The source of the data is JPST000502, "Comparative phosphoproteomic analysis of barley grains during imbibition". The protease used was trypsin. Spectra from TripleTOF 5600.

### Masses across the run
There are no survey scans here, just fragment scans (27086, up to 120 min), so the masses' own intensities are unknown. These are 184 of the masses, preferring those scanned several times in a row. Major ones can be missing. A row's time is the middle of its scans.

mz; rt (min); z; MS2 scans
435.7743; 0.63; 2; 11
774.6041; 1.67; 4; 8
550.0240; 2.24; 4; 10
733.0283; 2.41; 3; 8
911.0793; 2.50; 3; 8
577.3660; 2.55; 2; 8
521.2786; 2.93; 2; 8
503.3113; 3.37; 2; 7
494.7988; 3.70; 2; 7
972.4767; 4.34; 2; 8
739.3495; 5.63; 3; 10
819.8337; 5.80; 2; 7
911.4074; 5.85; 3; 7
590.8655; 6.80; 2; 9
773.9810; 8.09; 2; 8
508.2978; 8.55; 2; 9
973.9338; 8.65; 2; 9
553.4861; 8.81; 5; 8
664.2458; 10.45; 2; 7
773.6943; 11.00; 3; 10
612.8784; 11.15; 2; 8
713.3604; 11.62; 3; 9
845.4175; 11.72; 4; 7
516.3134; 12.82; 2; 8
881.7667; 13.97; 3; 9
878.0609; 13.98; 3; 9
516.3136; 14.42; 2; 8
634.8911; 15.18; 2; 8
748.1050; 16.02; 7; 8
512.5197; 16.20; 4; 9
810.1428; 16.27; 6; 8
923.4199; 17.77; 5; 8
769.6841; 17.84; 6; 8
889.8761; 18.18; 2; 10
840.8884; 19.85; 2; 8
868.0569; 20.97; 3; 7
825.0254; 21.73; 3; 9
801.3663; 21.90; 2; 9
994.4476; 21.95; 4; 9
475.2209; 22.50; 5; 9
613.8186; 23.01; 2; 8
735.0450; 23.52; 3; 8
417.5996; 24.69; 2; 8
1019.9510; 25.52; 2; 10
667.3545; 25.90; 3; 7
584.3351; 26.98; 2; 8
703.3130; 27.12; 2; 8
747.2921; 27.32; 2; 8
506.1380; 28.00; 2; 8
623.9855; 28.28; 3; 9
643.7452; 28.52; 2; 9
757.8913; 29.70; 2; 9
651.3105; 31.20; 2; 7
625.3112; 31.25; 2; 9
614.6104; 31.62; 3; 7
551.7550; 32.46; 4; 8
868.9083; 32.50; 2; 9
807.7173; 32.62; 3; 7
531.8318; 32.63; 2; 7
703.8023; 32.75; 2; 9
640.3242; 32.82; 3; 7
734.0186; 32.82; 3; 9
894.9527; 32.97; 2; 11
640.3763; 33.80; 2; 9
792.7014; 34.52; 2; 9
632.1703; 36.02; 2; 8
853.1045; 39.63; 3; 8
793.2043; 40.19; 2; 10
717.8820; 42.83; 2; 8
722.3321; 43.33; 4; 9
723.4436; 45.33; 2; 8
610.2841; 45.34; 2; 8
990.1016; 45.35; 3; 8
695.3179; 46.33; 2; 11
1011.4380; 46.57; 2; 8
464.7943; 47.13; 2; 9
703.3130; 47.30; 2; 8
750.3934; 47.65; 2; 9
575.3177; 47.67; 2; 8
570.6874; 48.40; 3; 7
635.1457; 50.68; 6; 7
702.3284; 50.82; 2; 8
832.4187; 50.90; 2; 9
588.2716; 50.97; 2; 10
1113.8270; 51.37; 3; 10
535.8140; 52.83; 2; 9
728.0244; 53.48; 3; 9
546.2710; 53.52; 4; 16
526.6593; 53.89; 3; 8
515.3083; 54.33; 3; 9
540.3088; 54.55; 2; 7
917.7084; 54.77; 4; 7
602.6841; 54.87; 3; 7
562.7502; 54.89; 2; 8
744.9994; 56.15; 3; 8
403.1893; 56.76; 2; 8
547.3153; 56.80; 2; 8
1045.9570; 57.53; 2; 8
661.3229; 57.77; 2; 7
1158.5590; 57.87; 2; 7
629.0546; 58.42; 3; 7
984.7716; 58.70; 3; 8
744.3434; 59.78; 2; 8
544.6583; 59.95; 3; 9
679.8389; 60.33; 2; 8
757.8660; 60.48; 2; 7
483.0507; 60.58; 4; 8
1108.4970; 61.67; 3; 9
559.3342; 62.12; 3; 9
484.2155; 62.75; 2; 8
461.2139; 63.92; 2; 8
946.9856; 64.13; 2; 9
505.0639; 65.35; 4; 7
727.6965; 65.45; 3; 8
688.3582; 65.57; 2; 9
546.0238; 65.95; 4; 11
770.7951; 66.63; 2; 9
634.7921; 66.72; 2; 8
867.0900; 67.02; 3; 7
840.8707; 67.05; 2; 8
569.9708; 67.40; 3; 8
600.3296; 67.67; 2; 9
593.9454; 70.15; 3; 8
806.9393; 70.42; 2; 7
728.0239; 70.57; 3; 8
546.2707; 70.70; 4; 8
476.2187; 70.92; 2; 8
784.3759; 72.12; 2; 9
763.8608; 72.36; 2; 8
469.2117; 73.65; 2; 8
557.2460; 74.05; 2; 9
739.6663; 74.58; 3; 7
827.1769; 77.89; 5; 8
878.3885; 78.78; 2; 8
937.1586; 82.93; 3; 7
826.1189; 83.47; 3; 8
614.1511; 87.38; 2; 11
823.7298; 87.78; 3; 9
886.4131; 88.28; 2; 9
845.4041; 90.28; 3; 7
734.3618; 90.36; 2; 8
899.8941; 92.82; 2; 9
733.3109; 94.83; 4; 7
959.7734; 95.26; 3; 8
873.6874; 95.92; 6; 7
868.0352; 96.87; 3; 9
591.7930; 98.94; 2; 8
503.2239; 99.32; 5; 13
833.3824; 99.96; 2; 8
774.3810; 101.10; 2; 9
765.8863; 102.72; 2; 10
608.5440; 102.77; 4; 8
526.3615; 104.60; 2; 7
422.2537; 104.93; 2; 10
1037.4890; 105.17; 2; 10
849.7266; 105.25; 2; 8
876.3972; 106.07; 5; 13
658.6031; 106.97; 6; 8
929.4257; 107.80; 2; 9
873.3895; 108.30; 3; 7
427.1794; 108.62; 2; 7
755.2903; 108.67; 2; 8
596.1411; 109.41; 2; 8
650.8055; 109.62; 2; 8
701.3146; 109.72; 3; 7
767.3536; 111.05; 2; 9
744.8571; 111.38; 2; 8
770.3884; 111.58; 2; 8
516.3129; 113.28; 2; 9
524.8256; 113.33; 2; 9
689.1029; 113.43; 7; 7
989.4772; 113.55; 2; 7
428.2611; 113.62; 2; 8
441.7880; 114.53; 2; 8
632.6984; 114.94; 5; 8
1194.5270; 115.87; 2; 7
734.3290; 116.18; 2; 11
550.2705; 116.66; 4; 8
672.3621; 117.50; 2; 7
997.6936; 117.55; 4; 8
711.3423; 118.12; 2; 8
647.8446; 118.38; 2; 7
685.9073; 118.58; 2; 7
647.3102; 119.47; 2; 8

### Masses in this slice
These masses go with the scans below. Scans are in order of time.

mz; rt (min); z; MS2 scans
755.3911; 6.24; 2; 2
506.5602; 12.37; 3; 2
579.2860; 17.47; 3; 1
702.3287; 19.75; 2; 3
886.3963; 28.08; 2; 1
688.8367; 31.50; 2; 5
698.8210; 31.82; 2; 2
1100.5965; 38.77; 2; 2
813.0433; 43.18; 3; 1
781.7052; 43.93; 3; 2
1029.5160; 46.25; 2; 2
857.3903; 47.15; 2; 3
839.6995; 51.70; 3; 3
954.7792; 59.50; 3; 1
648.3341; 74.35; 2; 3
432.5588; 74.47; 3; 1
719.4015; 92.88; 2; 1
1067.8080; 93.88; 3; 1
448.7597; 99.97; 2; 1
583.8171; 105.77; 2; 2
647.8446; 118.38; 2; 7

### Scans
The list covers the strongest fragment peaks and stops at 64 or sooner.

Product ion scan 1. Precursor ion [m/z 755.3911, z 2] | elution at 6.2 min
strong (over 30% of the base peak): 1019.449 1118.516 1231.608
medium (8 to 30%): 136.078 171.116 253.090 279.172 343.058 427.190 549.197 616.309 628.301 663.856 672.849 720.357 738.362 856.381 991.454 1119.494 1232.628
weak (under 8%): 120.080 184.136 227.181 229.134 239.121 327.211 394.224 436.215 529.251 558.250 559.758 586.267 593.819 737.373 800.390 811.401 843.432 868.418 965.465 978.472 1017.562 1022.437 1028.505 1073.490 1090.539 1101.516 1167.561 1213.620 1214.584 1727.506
Best hit: IHDYVGNGYVILF
Confidence: very strong
Identified fragments:
120.080	immonium F
136.078	immonium Y
253.090	internal HD
279.172	y2
529.251	b4
559.758	b10^2
616.309	b11^2
628.301	b5
663.856	b12-H2O^2
672.849	b12^2
856.381	b8
991.454	a9
1019.449	b9
1101.516	b10-NH3
1118.516	b10
1213.620	b11-H2O
1214.584	b11-NH3
1231.608	b11

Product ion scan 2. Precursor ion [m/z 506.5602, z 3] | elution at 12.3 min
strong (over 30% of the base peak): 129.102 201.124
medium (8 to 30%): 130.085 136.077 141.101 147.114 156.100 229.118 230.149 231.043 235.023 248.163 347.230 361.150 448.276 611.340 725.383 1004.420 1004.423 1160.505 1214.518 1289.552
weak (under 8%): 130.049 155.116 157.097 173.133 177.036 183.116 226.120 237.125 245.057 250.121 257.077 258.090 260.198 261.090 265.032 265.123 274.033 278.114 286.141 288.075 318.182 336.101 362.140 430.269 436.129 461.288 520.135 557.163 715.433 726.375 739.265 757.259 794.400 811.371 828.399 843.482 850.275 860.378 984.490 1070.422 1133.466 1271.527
Best hit: DIGVC[Glutathione]NYTVTK
Confidence: moderate
Identified fragments:
129.102	y1-H2O
130.085	y1-NH3
136.077	immonium Y
147.114	y1
157.097	internal GV
201.124	a2
229.118	b2
230.149	y2-H2O
248.163	y2
250.121	internal NY-CO
278.114	internal NY
286.141	b3
347.230	y3
430.269	y4-H2O
448.276	y4
611.340	y5
725.383	y6
1133.466	y7
1214.518	y8-H2O
1271.527	y9-H2O
1289.552	y9

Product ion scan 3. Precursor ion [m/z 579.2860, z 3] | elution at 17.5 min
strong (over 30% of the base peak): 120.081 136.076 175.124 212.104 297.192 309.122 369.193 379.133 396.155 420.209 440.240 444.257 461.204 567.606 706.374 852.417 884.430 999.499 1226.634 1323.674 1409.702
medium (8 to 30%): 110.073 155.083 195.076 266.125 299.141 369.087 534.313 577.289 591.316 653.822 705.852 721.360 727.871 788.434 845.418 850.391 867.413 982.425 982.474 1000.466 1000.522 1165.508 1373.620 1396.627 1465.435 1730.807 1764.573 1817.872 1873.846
Best hit: NPNSPGGLFFQHAGHR
Confidence: very strong
Identified fragments:
110.073	immonium H
120.081	immonium F
155.083	internal PG
195.076	b2-NH3
212.104	b2
266.125	internal QH
309.122	b3-NH3
369.193	y3
396.155	b4-NH3
440.240	y4
577.289	y5
653.822	y12-NH3^2
705.852	y13^2
852.417	y7
867.413	b9-NH3
884.430	b9
982.474	y8-NH3
999.499	y8
1226.634	y11
1323.674	y12

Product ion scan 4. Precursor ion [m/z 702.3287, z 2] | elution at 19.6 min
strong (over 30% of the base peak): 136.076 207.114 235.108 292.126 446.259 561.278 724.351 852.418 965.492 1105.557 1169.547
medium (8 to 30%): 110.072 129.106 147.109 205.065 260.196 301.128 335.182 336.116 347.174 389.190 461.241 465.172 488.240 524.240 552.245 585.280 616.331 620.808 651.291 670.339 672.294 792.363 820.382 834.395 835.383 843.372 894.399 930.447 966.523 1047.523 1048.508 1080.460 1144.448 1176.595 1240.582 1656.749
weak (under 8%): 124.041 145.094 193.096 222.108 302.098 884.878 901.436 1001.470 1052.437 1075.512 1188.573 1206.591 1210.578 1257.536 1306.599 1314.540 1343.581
Best hit: YAGM[Oxidation]LQYDGELK
Confidence: very strong
Identified fragments:
136.076	immonium Y
205.065	internal GM[Oxidation]
207.114	a2
235.108	b2
260.196	y2
292.126	b3
302.098	internal DGE
336.116	internal YDG
446.259	y4
552.245	b5
561.278	y5
585.280	y10^2
620.808	y11^2
724.351	y6
834.395	y7-H2O
835.383	y7-NH3
843.372	b7
852.418	y7
894.399	b8-CH4SO
965.492	y8
1080.460	b10-CH4SO
1144.448	b10
1169.547	y10
1240.582	y11
1257.536	b11

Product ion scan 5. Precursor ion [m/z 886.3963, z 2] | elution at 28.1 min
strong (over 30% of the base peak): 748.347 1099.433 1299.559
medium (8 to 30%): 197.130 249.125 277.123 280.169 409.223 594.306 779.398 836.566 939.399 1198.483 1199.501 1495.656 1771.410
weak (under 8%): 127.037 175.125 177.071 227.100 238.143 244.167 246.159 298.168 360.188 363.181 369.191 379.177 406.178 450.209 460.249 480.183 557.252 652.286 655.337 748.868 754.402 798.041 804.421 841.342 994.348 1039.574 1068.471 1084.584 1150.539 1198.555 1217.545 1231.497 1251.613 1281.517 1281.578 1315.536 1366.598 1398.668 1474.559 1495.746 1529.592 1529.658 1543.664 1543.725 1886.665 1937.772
Best hit: FEPVTVC[Carbamidomethyl]C[Carbamidomethyl]NAGQYAR
Confidence: very strong
Identified fragments:
197.130	internal PV
246.159	y2
249.125	a2
277.123	b2
409.223	y3
594.306	y5
655.337	b6-H2O
748.347	y13^2
779.398	y7
939.399	y8
1099.433	y9
1281.578	y11-H2O
1299.559	y11
1495.656	y13

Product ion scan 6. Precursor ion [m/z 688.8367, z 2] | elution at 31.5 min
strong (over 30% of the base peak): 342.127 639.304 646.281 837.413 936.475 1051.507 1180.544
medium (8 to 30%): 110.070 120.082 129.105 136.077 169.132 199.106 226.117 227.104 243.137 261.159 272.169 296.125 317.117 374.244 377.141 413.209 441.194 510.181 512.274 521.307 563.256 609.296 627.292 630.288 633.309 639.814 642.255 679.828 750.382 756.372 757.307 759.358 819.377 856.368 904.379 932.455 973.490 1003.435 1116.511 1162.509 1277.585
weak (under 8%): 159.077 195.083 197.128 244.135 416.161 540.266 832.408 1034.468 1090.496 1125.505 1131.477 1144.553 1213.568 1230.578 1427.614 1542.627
Best hit: VPEDVSNDFLNK
Confidence: very strong
Identified fragments:
120.082	immonium F
169.132	a2
197.128	b2
199.106	internal PE-CO
227.104	internal PE
261.159	y2
342.127	internal PED
374.244	y3
441.194	b4
512.274	a5
521.307	y4
540.266	b5
609.296	b6-H2O
627.292	b6
630.288	y11-H2O^2
639.304	y11^2
679.828	p-H2O^2
750.382	y6
837.413	y7
856.368	b8
936.475	y8
1003.435	b9
1034.468	y9-NH3
1051.507	y9
1116.511	b10
1180.544	y10
1230.578	b11
1277.585	y11

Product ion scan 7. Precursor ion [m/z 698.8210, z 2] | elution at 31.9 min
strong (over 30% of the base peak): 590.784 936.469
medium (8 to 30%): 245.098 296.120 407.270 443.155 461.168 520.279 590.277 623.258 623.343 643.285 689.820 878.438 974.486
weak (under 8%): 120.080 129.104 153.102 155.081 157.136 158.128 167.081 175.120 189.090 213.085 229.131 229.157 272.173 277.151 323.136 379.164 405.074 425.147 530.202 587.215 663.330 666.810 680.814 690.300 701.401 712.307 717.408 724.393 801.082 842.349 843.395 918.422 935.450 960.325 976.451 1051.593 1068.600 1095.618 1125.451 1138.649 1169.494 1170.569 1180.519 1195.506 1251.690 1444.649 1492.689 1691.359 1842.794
Best hit: ESPM[Oxidation]PDTSELFK
Confidence: strong
Identified fragments:
120.080	immonium F
129.104	y1-H2O
189.090	a2
245.098	internal PM[Oxidation]
277.151	y2-NH3
296.120	b3-H2O
407.270	y3
443.155	b4-H2O
461.168	b4
590.784	y10^2
623.343	y5
689.820	p-H2O^2
690.300	p-NH3^2
724.393	y6
936.469	y8

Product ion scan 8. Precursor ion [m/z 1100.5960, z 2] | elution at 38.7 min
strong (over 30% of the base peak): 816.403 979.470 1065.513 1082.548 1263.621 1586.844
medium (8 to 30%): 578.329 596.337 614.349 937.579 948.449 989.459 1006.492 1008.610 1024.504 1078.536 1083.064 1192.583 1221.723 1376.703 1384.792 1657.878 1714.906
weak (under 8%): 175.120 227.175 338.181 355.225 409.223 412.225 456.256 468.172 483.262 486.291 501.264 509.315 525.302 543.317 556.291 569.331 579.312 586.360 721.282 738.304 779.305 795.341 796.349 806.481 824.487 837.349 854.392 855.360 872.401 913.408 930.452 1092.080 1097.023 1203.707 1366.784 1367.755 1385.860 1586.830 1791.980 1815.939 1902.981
Best hit: LLASTGAPLLANVYPYFAYR
Confidence: very strong
Identified fragments:
175.120	y1
227.175	b2
338.181	y2
409.223	y3
486.291	b5
525.302	b6-H2O
543.317	b6
556.291	y4
586.360	a7
596.337	b7-H2O
614.349	b7
806.481	b9-H2O
816.403	y6
824.487	b9
937.579	b10
979.470	y7
1008.610	b11
1078.536	y8
1092.080	p-NH3^2
1192.583	y9
1203.707	b13-H2O
1221.723	b13
1263.621	y10
1366.784	b14-H2O
1367.755	b14-NH3
1376.703	y11
1384.792	b14
1586.830	y13
1657.878	y14
1714.906	y15
1791.980	b17
1815.939	y16
1902.981	y17

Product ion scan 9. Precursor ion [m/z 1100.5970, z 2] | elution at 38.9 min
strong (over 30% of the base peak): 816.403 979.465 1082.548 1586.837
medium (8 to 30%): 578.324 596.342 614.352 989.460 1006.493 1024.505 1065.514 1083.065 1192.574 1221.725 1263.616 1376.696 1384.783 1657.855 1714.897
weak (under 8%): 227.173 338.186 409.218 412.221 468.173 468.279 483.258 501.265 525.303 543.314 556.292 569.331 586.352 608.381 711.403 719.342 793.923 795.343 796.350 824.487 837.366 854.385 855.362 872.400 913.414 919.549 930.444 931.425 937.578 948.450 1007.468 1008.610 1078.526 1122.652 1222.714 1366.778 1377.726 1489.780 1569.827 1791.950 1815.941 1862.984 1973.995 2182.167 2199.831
Same precursor as scan 8 and at about the same time. Shared peaks include that scan's y8, y9, y10, y11, y13, y14, y15 and y16.
Best hit: LLASTGAPLLANVYPYFAYR
Confidence: very strong
Identified fragments:
227.173	b2
338.186	y2
409.218	y3
468.279	b5-H2O
525.303	b6-H2O
543.314	b6
556.292	y4
586.352	a7
596.342	b7-H2O
608.381	internal PLLANV
614.352	b7
711.403	b8
719.342	y5
793.923	y13^2
816.403	y6
824.487	b9
919.549	b10-H2O
937.578	b10
979.465	y7
1008.610	b11
1078.526	y8
1122.652	b12
1192.574	y9
1221.725	b13
1263.616	y10
1366.778	b14-H2O
1376.696	y11
1384.783	b14
1489.780	y12
1569.827	y13-NH3
1586.837	y13
1657.855	y14
1714.897	y15
1791.950	b17
1815.941	y16
1862.984	b18
1973.995	y18

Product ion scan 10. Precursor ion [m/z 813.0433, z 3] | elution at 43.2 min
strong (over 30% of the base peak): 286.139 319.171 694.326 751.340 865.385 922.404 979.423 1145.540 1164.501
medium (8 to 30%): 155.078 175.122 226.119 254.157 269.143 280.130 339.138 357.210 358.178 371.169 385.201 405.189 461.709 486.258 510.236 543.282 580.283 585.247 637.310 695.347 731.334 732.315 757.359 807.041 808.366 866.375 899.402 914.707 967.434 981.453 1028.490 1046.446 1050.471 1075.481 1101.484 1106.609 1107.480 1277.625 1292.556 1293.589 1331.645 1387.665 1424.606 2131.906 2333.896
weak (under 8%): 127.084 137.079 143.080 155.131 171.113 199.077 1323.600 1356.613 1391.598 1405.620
Best hit: AVDVTGPDGSFVQGGAGGGGGGGGGFGSR
Confidence: very strong
Identified fragments:
171.113	b2
175.122	y1
286.139	b3
319.171	y3
357.210	a4
385.201	b4
461.709	y12^2
486.258	b5
543.282	b6
580.283	y6
637.310	y7
694.326	y8
751.340	y9
807.041	p-H2O^3
808.366	y10
865.385	y11
899.402	b10
922.404	y12
967.434	y24-H2O^2
979.423	y13
1050.471	y14
1107.480	y15
1145.540	b12
1164.501	y16
1292.556	y17
1387.665	b15

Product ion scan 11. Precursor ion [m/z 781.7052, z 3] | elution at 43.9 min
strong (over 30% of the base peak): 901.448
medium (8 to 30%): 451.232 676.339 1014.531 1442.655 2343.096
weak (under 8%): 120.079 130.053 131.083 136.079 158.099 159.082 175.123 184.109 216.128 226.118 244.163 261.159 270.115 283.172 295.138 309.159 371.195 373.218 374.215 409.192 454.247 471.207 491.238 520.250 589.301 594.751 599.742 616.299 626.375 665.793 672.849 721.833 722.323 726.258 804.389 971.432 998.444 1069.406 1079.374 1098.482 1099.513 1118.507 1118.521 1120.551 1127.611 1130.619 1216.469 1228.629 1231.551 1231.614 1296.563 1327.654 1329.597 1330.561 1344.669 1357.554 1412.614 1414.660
Best hit: LS[Phospho]KSDDSGAQFLIPQSQSGAAR
Confidence: weak
Other candidates: LSKS[Phospho]DDSGAQFLIPQSQSGAAR - very weak; LSKSDDS[Phospho]GAQFLIPQSQSGAAR - very weak
The peaks do not settle the modification site.
Identified fragments for the first candidate:
120.079	immonium F
226.118	internal PQ
261.159	internal FL
374.215	y4
409.192	b3
451.232	y9^2
589.301	y6
599.742	b11-H2O^2
616.299	b12-H3PO4^2
672.849	b13-H3PO4^2
676.339	y7
721.833	b13^2
726.258	b6
804.389	y8
901.448	y9
971.432	b10-H3PO4
1014.531	y10
1069.406	b10
1118.507	b11-H3PO4
1127.611	y11
1216.469	b11
1231.614	b12-H3PO4
1329.597	b12
1344.669	b13-H3PO4
1414.660	a13
1442.655	b13
2343.096	p

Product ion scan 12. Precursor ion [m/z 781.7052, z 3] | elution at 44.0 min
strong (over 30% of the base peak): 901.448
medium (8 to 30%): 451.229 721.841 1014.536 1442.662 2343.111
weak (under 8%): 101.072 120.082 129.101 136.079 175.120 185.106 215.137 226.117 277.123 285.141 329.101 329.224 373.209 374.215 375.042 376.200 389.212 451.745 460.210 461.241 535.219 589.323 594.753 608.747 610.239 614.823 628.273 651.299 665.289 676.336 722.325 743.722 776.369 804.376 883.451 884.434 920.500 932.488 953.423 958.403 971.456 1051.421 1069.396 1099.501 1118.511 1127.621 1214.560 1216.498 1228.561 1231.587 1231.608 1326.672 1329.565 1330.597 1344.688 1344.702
Best hit: LSKS[Phospho]DDSGAQFLIPQSQSGAAR
Confidence: weak
Other candidates: LSKSDDS[Phospho]GAQFLIPQSQSGAAR - very weak; LS[Phospho]KSDDSGAQFLIPQSQSGAAR - very weak
The peaks do not settle the modification site.
Identified fragments for the first candidate:
101.072	immonium Q
120.082	immonium F
175.120	y1
226.117	internal PQ
329.224	b3
374.215	y4
451.229	y9^2
461.241	y5
535.219	b10^2
608.747	b11^2
665.289	b12^2
676.336	y7
721.841	b13^2
883.451	y9-H2O
884.434	y9-NH3
901.448	y9
971.456	b10-H3PO4
1014.536	y10
1051.421	b10-H2O
1118.511	b11-H3PO4
1127.621	y11
1216.498	b11
1231.587	b12-H3PO4
1329.565	b12
1344.688	b13-H3PO4
1442.662	b13
2343.111	p

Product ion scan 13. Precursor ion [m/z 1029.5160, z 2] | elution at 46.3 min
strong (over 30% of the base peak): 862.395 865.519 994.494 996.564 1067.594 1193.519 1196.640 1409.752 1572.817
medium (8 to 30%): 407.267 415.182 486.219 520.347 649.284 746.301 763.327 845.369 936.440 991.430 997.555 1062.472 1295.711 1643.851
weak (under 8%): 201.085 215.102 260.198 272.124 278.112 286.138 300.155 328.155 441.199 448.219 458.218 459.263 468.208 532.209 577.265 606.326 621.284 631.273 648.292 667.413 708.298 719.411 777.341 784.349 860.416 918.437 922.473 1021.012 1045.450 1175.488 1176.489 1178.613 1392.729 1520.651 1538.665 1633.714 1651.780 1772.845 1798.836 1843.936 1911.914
Best hit: DVAEAYNVEAMPTFLFIK
Confidence: very strong
Identified fragments:
215.102	b2
260.198	y2
272.124	internal AEA
278.112	internal YN
286.138	b3
300.155	internal VAE
407.267	y3
415.182	b4
448.219	internal AYNV
459.263	internal PTFL
468.208	b5-H2O
486.219	b5
520.347	y4
606.326	internal PTFLF
621.284	a6
631.273	b6-H2O
649.284	b6
667.413	y5
719.411	internal PTFLFI
746.301	b7-NH3
763.327	b7
845.369	b8-NH3
862.395	b8
865.519	y7
922.473	y16^2
991.430	b9
996.564	y8
1021.012	p-NH3^2
1045.450	b10-NH3
1062.472	b10
1067.594	y9
1175.488	b11-H2O
1176.489	b11-NH3
1178.613	y10-H2O
1193.519	b11
1196.640	y10
1295.711	y11
1392.729	y12-NH3
1409.752	y12
1520.651	b14-H2O
1538.665	b14
1572.817	y13
1643.851	y14
1651.780	b15
1798.836	b16
1843.936	y16
1911.914	b17

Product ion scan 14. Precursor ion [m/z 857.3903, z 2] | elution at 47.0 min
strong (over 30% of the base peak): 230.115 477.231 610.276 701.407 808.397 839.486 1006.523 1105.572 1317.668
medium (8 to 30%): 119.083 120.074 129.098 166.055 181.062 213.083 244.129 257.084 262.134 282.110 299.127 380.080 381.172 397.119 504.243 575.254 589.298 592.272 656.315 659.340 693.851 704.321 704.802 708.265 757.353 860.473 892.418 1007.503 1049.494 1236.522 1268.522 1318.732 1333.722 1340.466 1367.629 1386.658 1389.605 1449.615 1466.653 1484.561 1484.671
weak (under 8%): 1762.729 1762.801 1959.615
Best hit: TQS[Phospho]PDVFPATISQDK
Confidence: strong
Identified fragments:
213.083	b2-NH3
230.115	b2
244.129	y2-H2O
380.080	b3-NH3
397.119	b3
477.231	y4
610.276	b6-H3PO4
659.340	y12^2
693.851	y13-H3PO4^2
708.265	b6
757.353	b7-H3PO4
808.397	p-H3PO4^2
1006.523	y9
1105.572	y10
1317.668	y12
1466.653	y13-H2O
1484.671	y13

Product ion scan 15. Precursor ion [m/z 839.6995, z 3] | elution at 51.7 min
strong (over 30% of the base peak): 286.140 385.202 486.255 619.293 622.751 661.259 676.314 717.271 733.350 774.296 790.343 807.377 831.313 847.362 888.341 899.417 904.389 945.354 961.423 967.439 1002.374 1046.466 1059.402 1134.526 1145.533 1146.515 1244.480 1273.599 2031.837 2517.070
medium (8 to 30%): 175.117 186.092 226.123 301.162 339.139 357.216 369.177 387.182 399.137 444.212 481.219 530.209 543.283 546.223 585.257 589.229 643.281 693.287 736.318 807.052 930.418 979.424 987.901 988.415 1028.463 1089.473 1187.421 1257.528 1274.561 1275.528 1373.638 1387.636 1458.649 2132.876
Against scan 10, this peptide measures about 79.97 Da heavier. The peaks in common include scan 10's b3, b4, b5, b6, b10, b12, b15 and y1. Moved by the same mass: scan 10's y3 to 399.137, y7 to 717.271, y8 to 774.296, y9 to 831.313, y10 to 888.341.
Best hit: AVDVTGPDGSFVQGGAGGGGGGGGGFGS[Phospho]R
Confidence: very strong
Identified fragments:
175.117	y1
286.140	b3
301.162	y3-H3PO4
385.202	b4
399.137	y3
481.219	y13-H3PO4^2
486.255	b5
530.209	y13^2
543.283	b6
619.293	y7-H3PO4
622.751	y16^2
676.314	y8-H3PO4
717.271	y7
733.350	y9-H3PO4
736.318	y18^2
774.296	y8
807.052	p-H3PO4^3
831.313	y9
888.341	y10
899.417	b10
904.389	y12-H3PO4
945.354	y11
961.423	y13-H3PO4
967.439	y24-H3PO4^2
987.901	y23^2
1002.374	y12
1028.463	b11-H2O
1046.466	b11
1059.402	y13
1089.473	y15-H3PO4
1145.533	b12
1146.515	y16-H3PO4
1244.480	y16
1273.599	b13
1274.561	y17-H3PO4
1373.638	y18-H3PO4
1387.636	b15
2031.837	y24
2132.876	y25
2517.070	p

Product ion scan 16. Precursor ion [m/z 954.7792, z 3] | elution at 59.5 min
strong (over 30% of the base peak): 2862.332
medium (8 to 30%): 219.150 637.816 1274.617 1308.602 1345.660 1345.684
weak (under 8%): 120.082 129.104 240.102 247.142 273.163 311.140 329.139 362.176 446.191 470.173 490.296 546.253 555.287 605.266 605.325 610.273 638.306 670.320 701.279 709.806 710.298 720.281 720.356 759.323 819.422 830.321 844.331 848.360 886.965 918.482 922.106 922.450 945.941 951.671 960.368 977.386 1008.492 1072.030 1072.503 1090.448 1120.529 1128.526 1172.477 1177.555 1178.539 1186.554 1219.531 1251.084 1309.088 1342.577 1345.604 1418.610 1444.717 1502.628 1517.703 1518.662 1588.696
Best hit: FVDENDQELEQAVAPGSDVVDDASGKK
Confidence: very strong
Identified fragments:
120.082	immonium F
219.150	a2
247.142	b2
362.176	b3
490.296	y5
605.266	b5
605.325	y6
637.816	y13^2
720.281	b6
720.356	y7
819.422	y8
830.321	b7-H2O
918.482	y9
960.368	b8-NH3
977.386	b8
1072.030	y21^2
1090.448	b9
1120.529	y11
1177.555	y12
1186.554	y23^2
1219.531	b10
1251.084	y24^2
1274.617	y13
1308.602	y25^2
1345.660	y14
1418.610	b12
1444.717	y15
1517.703	b13
1588.696	b14
2862.332	p

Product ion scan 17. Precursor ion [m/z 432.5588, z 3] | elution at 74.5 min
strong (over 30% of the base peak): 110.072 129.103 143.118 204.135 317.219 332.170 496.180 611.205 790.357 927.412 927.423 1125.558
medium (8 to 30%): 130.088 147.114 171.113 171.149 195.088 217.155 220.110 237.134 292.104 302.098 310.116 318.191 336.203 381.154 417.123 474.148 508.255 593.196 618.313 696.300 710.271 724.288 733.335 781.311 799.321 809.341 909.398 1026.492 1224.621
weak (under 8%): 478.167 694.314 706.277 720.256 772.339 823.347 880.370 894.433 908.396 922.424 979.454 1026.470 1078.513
Best hit: AVVVHGDADDLGK
Confidence: very strong
Identified fragments:
110.072	immonium H
129.103	y1-H2O
130.088	y1-NH3
143.118	a2
147.114	y1
171.113	b2
195.088	internal HG
204.135	y2
237.134	internal VH
302.098	internal DAD
310.116	internal HGD
317.219	y3
336.203	internal VVH
381.154	internal HGDA
417.123	internal DADD
618.313	y6
733.335	y7
772.339	y8-H2O
790.357	y8
909.398	y9-H2O
927.412	y9
979.454	b10
1026.492	y10
1125.558	y11
1224.621	y12

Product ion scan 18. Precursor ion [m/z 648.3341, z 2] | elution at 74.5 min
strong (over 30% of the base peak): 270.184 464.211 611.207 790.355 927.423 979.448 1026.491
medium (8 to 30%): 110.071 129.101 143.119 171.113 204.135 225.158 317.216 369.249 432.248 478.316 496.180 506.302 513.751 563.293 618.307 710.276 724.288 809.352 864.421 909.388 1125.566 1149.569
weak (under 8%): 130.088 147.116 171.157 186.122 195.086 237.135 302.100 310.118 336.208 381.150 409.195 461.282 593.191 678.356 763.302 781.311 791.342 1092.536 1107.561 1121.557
Same neutral mass as scan 17, at another charge and at about the same time. Recurring here: scan 17's b10, y2, y3, y6, y8, y9, y10 and y11.
Best hit: AVVVHGDADDLGK
Confidence: very strong
Identified fragments:
110.071	immonium H
129.101	y1-H2O
130.088	y1-NH3
143.119	a2
171.113	b2
186.122	y2-H2O
204.135	y2
237.135	internal VH
270.184	b3
302.100	internal DAD
310.118	internal HGD
317.216	y3
369.249	b4
381.150	internal HGDA
432.248	y4
464.211	y9^2
478.316	a5
506.302	b5
513.751	y10^2
618.307	y6
678.356	b7
790.355	y8
864.421	b9
909.388	y9-H2O
927.423	y9
979.448	b10
1026.491	y10
1092.536	b11
1107.561	y11-H2O
1121.557	a12
1125.566	y11
1149.569	b12

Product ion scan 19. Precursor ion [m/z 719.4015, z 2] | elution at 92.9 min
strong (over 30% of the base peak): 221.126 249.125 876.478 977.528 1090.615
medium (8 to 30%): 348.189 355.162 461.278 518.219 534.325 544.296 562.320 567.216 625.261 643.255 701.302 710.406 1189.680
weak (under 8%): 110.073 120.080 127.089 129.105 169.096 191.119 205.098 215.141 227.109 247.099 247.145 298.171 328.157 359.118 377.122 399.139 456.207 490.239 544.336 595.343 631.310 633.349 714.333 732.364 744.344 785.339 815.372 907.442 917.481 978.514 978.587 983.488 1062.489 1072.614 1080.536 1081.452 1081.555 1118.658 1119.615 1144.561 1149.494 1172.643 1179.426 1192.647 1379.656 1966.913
Best hit: TFVLTPEQYIVK
Confidence: moderate
Identified fragments:
120.080	immonium F
221.126	a2
247.145	internal FV
249.125	b2
348.189	b3
355.162	internal PEQ
456.207	internal TPEQ
461.278	b4
534.325	a5
562.320	b5
595.343	y10^2
631.310	internal PEQYI
633.349	y5-NH3
710.406	p-H2O^2
876.478	y7
977.528	y8
1072.614	y9-H2O
1090.615	y9
1172.643	y10-NH3
1189.680	y10
1192.647	b10

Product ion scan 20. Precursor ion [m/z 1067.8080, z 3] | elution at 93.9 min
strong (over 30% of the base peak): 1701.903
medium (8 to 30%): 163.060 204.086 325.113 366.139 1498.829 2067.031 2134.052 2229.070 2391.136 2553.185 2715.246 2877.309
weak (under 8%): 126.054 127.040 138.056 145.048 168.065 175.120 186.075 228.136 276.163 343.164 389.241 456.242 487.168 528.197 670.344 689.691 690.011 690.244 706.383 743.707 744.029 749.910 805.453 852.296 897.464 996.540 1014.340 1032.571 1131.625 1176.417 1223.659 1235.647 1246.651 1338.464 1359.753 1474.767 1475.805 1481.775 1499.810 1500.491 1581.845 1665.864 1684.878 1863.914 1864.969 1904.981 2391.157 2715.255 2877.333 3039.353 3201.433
Best hit: NLDLDVNLVN[Glycan:HexNAc2Hex8]ITR
Confidence: strong
Identified fragments:
138.056	HexNAc fragment
168.065	HexNAc-2H2O
175.120	y1
186.075	HexNAc-H2O
204.086	HexNAc
228.136	b2
276.163	y2
343.164	b3
366.139	HexHexNAc
456.242	b4
528.197	Hex2HexNAc
670.344	b6
689.691	Y3^3
743.707	Y4^3
749.910	Y0^2
897.464	b8
996.540	b9
1223.659	b11
1498.829	Y0
1701.903	Y1
1904.981	Y2
2067.031	Y3
2229.070	Y4
2391.136	Y5
3201.433	p

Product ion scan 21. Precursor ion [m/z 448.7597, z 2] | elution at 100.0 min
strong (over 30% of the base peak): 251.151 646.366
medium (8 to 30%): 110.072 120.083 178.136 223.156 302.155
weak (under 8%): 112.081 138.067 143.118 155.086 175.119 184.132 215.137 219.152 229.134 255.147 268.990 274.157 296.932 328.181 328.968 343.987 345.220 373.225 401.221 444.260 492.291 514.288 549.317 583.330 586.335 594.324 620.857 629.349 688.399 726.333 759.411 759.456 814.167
Best hit: HLPGFVAR
Confidence: very strong
Identified fragments:
110.072	immonium H
120.083	immonium F
175.119	y1
223.156	a2
229.134	y2-NH3
251.151	b2
345.220	y3
401.221	internal PGFV
492.291	y4
549.317	y5
629.349	y6-NH3
646.366	y6
759.456	y7

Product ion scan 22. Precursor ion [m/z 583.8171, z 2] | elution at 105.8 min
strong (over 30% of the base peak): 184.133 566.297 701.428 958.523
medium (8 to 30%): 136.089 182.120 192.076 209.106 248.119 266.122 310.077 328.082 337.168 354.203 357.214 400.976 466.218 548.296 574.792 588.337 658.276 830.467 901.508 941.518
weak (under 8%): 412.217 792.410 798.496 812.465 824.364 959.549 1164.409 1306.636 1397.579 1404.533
Best hit: AHGAELGGVLSR
Confidence: very strong
Identified fragments:
209.106	b2
248.119	b3-H2O
266.122	b3
337.168	b4
357.214	internal GVLS
548.296	y11^2
588.337	y6
701.428	y7
792.410	b9
812.465	y8-H2O
830.467	y8
901.508	y9
941.518	y10-NH3
958.523	y10

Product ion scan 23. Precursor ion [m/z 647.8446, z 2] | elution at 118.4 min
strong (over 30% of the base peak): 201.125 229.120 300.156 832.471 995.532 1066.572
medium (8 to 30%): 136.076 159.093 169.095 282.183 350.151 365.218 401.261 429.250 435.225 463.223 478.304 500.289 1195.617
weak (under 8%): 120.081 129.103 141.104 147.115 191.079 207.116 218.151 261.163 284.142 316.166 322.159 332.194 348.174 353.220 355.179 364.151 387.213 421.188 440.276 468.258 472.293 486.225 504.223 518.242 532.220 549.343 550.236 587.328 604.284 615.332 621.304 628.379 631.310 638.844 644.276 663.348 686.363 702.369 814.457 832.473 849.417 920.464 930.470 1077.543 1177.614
Best hit: VEAYWPALFAK
Confidence: very strong
Identified fragments:
120.081	immonium F
129.103	y1-H2O
136.076	immonium Y
147.115	y1
159.093	immonium W
201.125	a2
218.151	y2
229.120	b2
261.163	internal LF
282.183	internal PAL
284.142	internal WP
300.156	b3
350.151	internal YW
355.179	internal WPA
364.151	internal EAY
365.218	y3
421.188	internal AYW
429.250	internal PALF
435.225	a4
463.223	b4
478.304	y4
500.289	internal PALFA
518.242	internal AYWP
549.343	y5
638.844	p-H2O^2
832.471	y7
930.470	b8
995.532	y8
1066.572	y9
1077.543	b9
1177.614	y10-H2O
1195.617	y10

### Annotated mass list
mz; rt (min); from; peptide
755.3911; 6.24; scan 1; IHDYVGNGYVILF
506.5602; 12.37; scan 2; DIGVC[Glutathione]NYTVTK (uncertain)
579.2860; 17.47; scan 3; NPNSPGGLFFQHAGHR
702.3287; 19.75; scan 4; YAGM[Oxidation]LQYDGELK
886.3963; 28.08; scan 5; FEPVTVC[Carbamidomethyl]C[Carbamidomethyl]NAGQYAR
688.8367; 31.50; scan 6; VPEDVSNDFLNK
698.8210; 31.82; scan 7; ESPM[Oxidation]PDTSELFK
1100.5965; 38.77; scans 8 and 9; LLASTGAPLLANVYPYFAYR
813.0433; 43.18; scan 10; AVDVTGPDGSFVQGGAGGGGGGGGGFGSR
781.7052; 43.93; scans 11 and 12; LSKS[Phospho]DDSGAQFLIPQSQSGAAR (site uncertain)
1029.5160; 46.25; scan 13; DVAEAYNVEAMPTFLFIK
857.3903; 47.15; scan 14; TQS[Phospho]PDVFPATISQDK
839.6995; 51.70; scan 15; AVDVTGPDGSFVQGGAGGGGGGGGGFGS[Phospho]R
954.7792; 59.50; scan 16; FVDENDQELEQAVAPGSDVVDDASGKK
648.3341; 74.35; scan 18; AVVVHGDADDLGK
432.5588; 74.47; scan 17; AVVVHGDADDLGK
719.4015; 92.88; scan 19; TFVLTPEQYIVK (uncertain)
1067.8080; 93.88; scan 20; NLDLDVNLVN[Glycan:HexNAc2Hex8]ITR
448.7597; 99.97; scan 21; HLPGFVAR
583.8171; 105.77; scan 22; AHGAELGGVLSR
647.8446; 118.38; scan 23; VEAYWPALFAK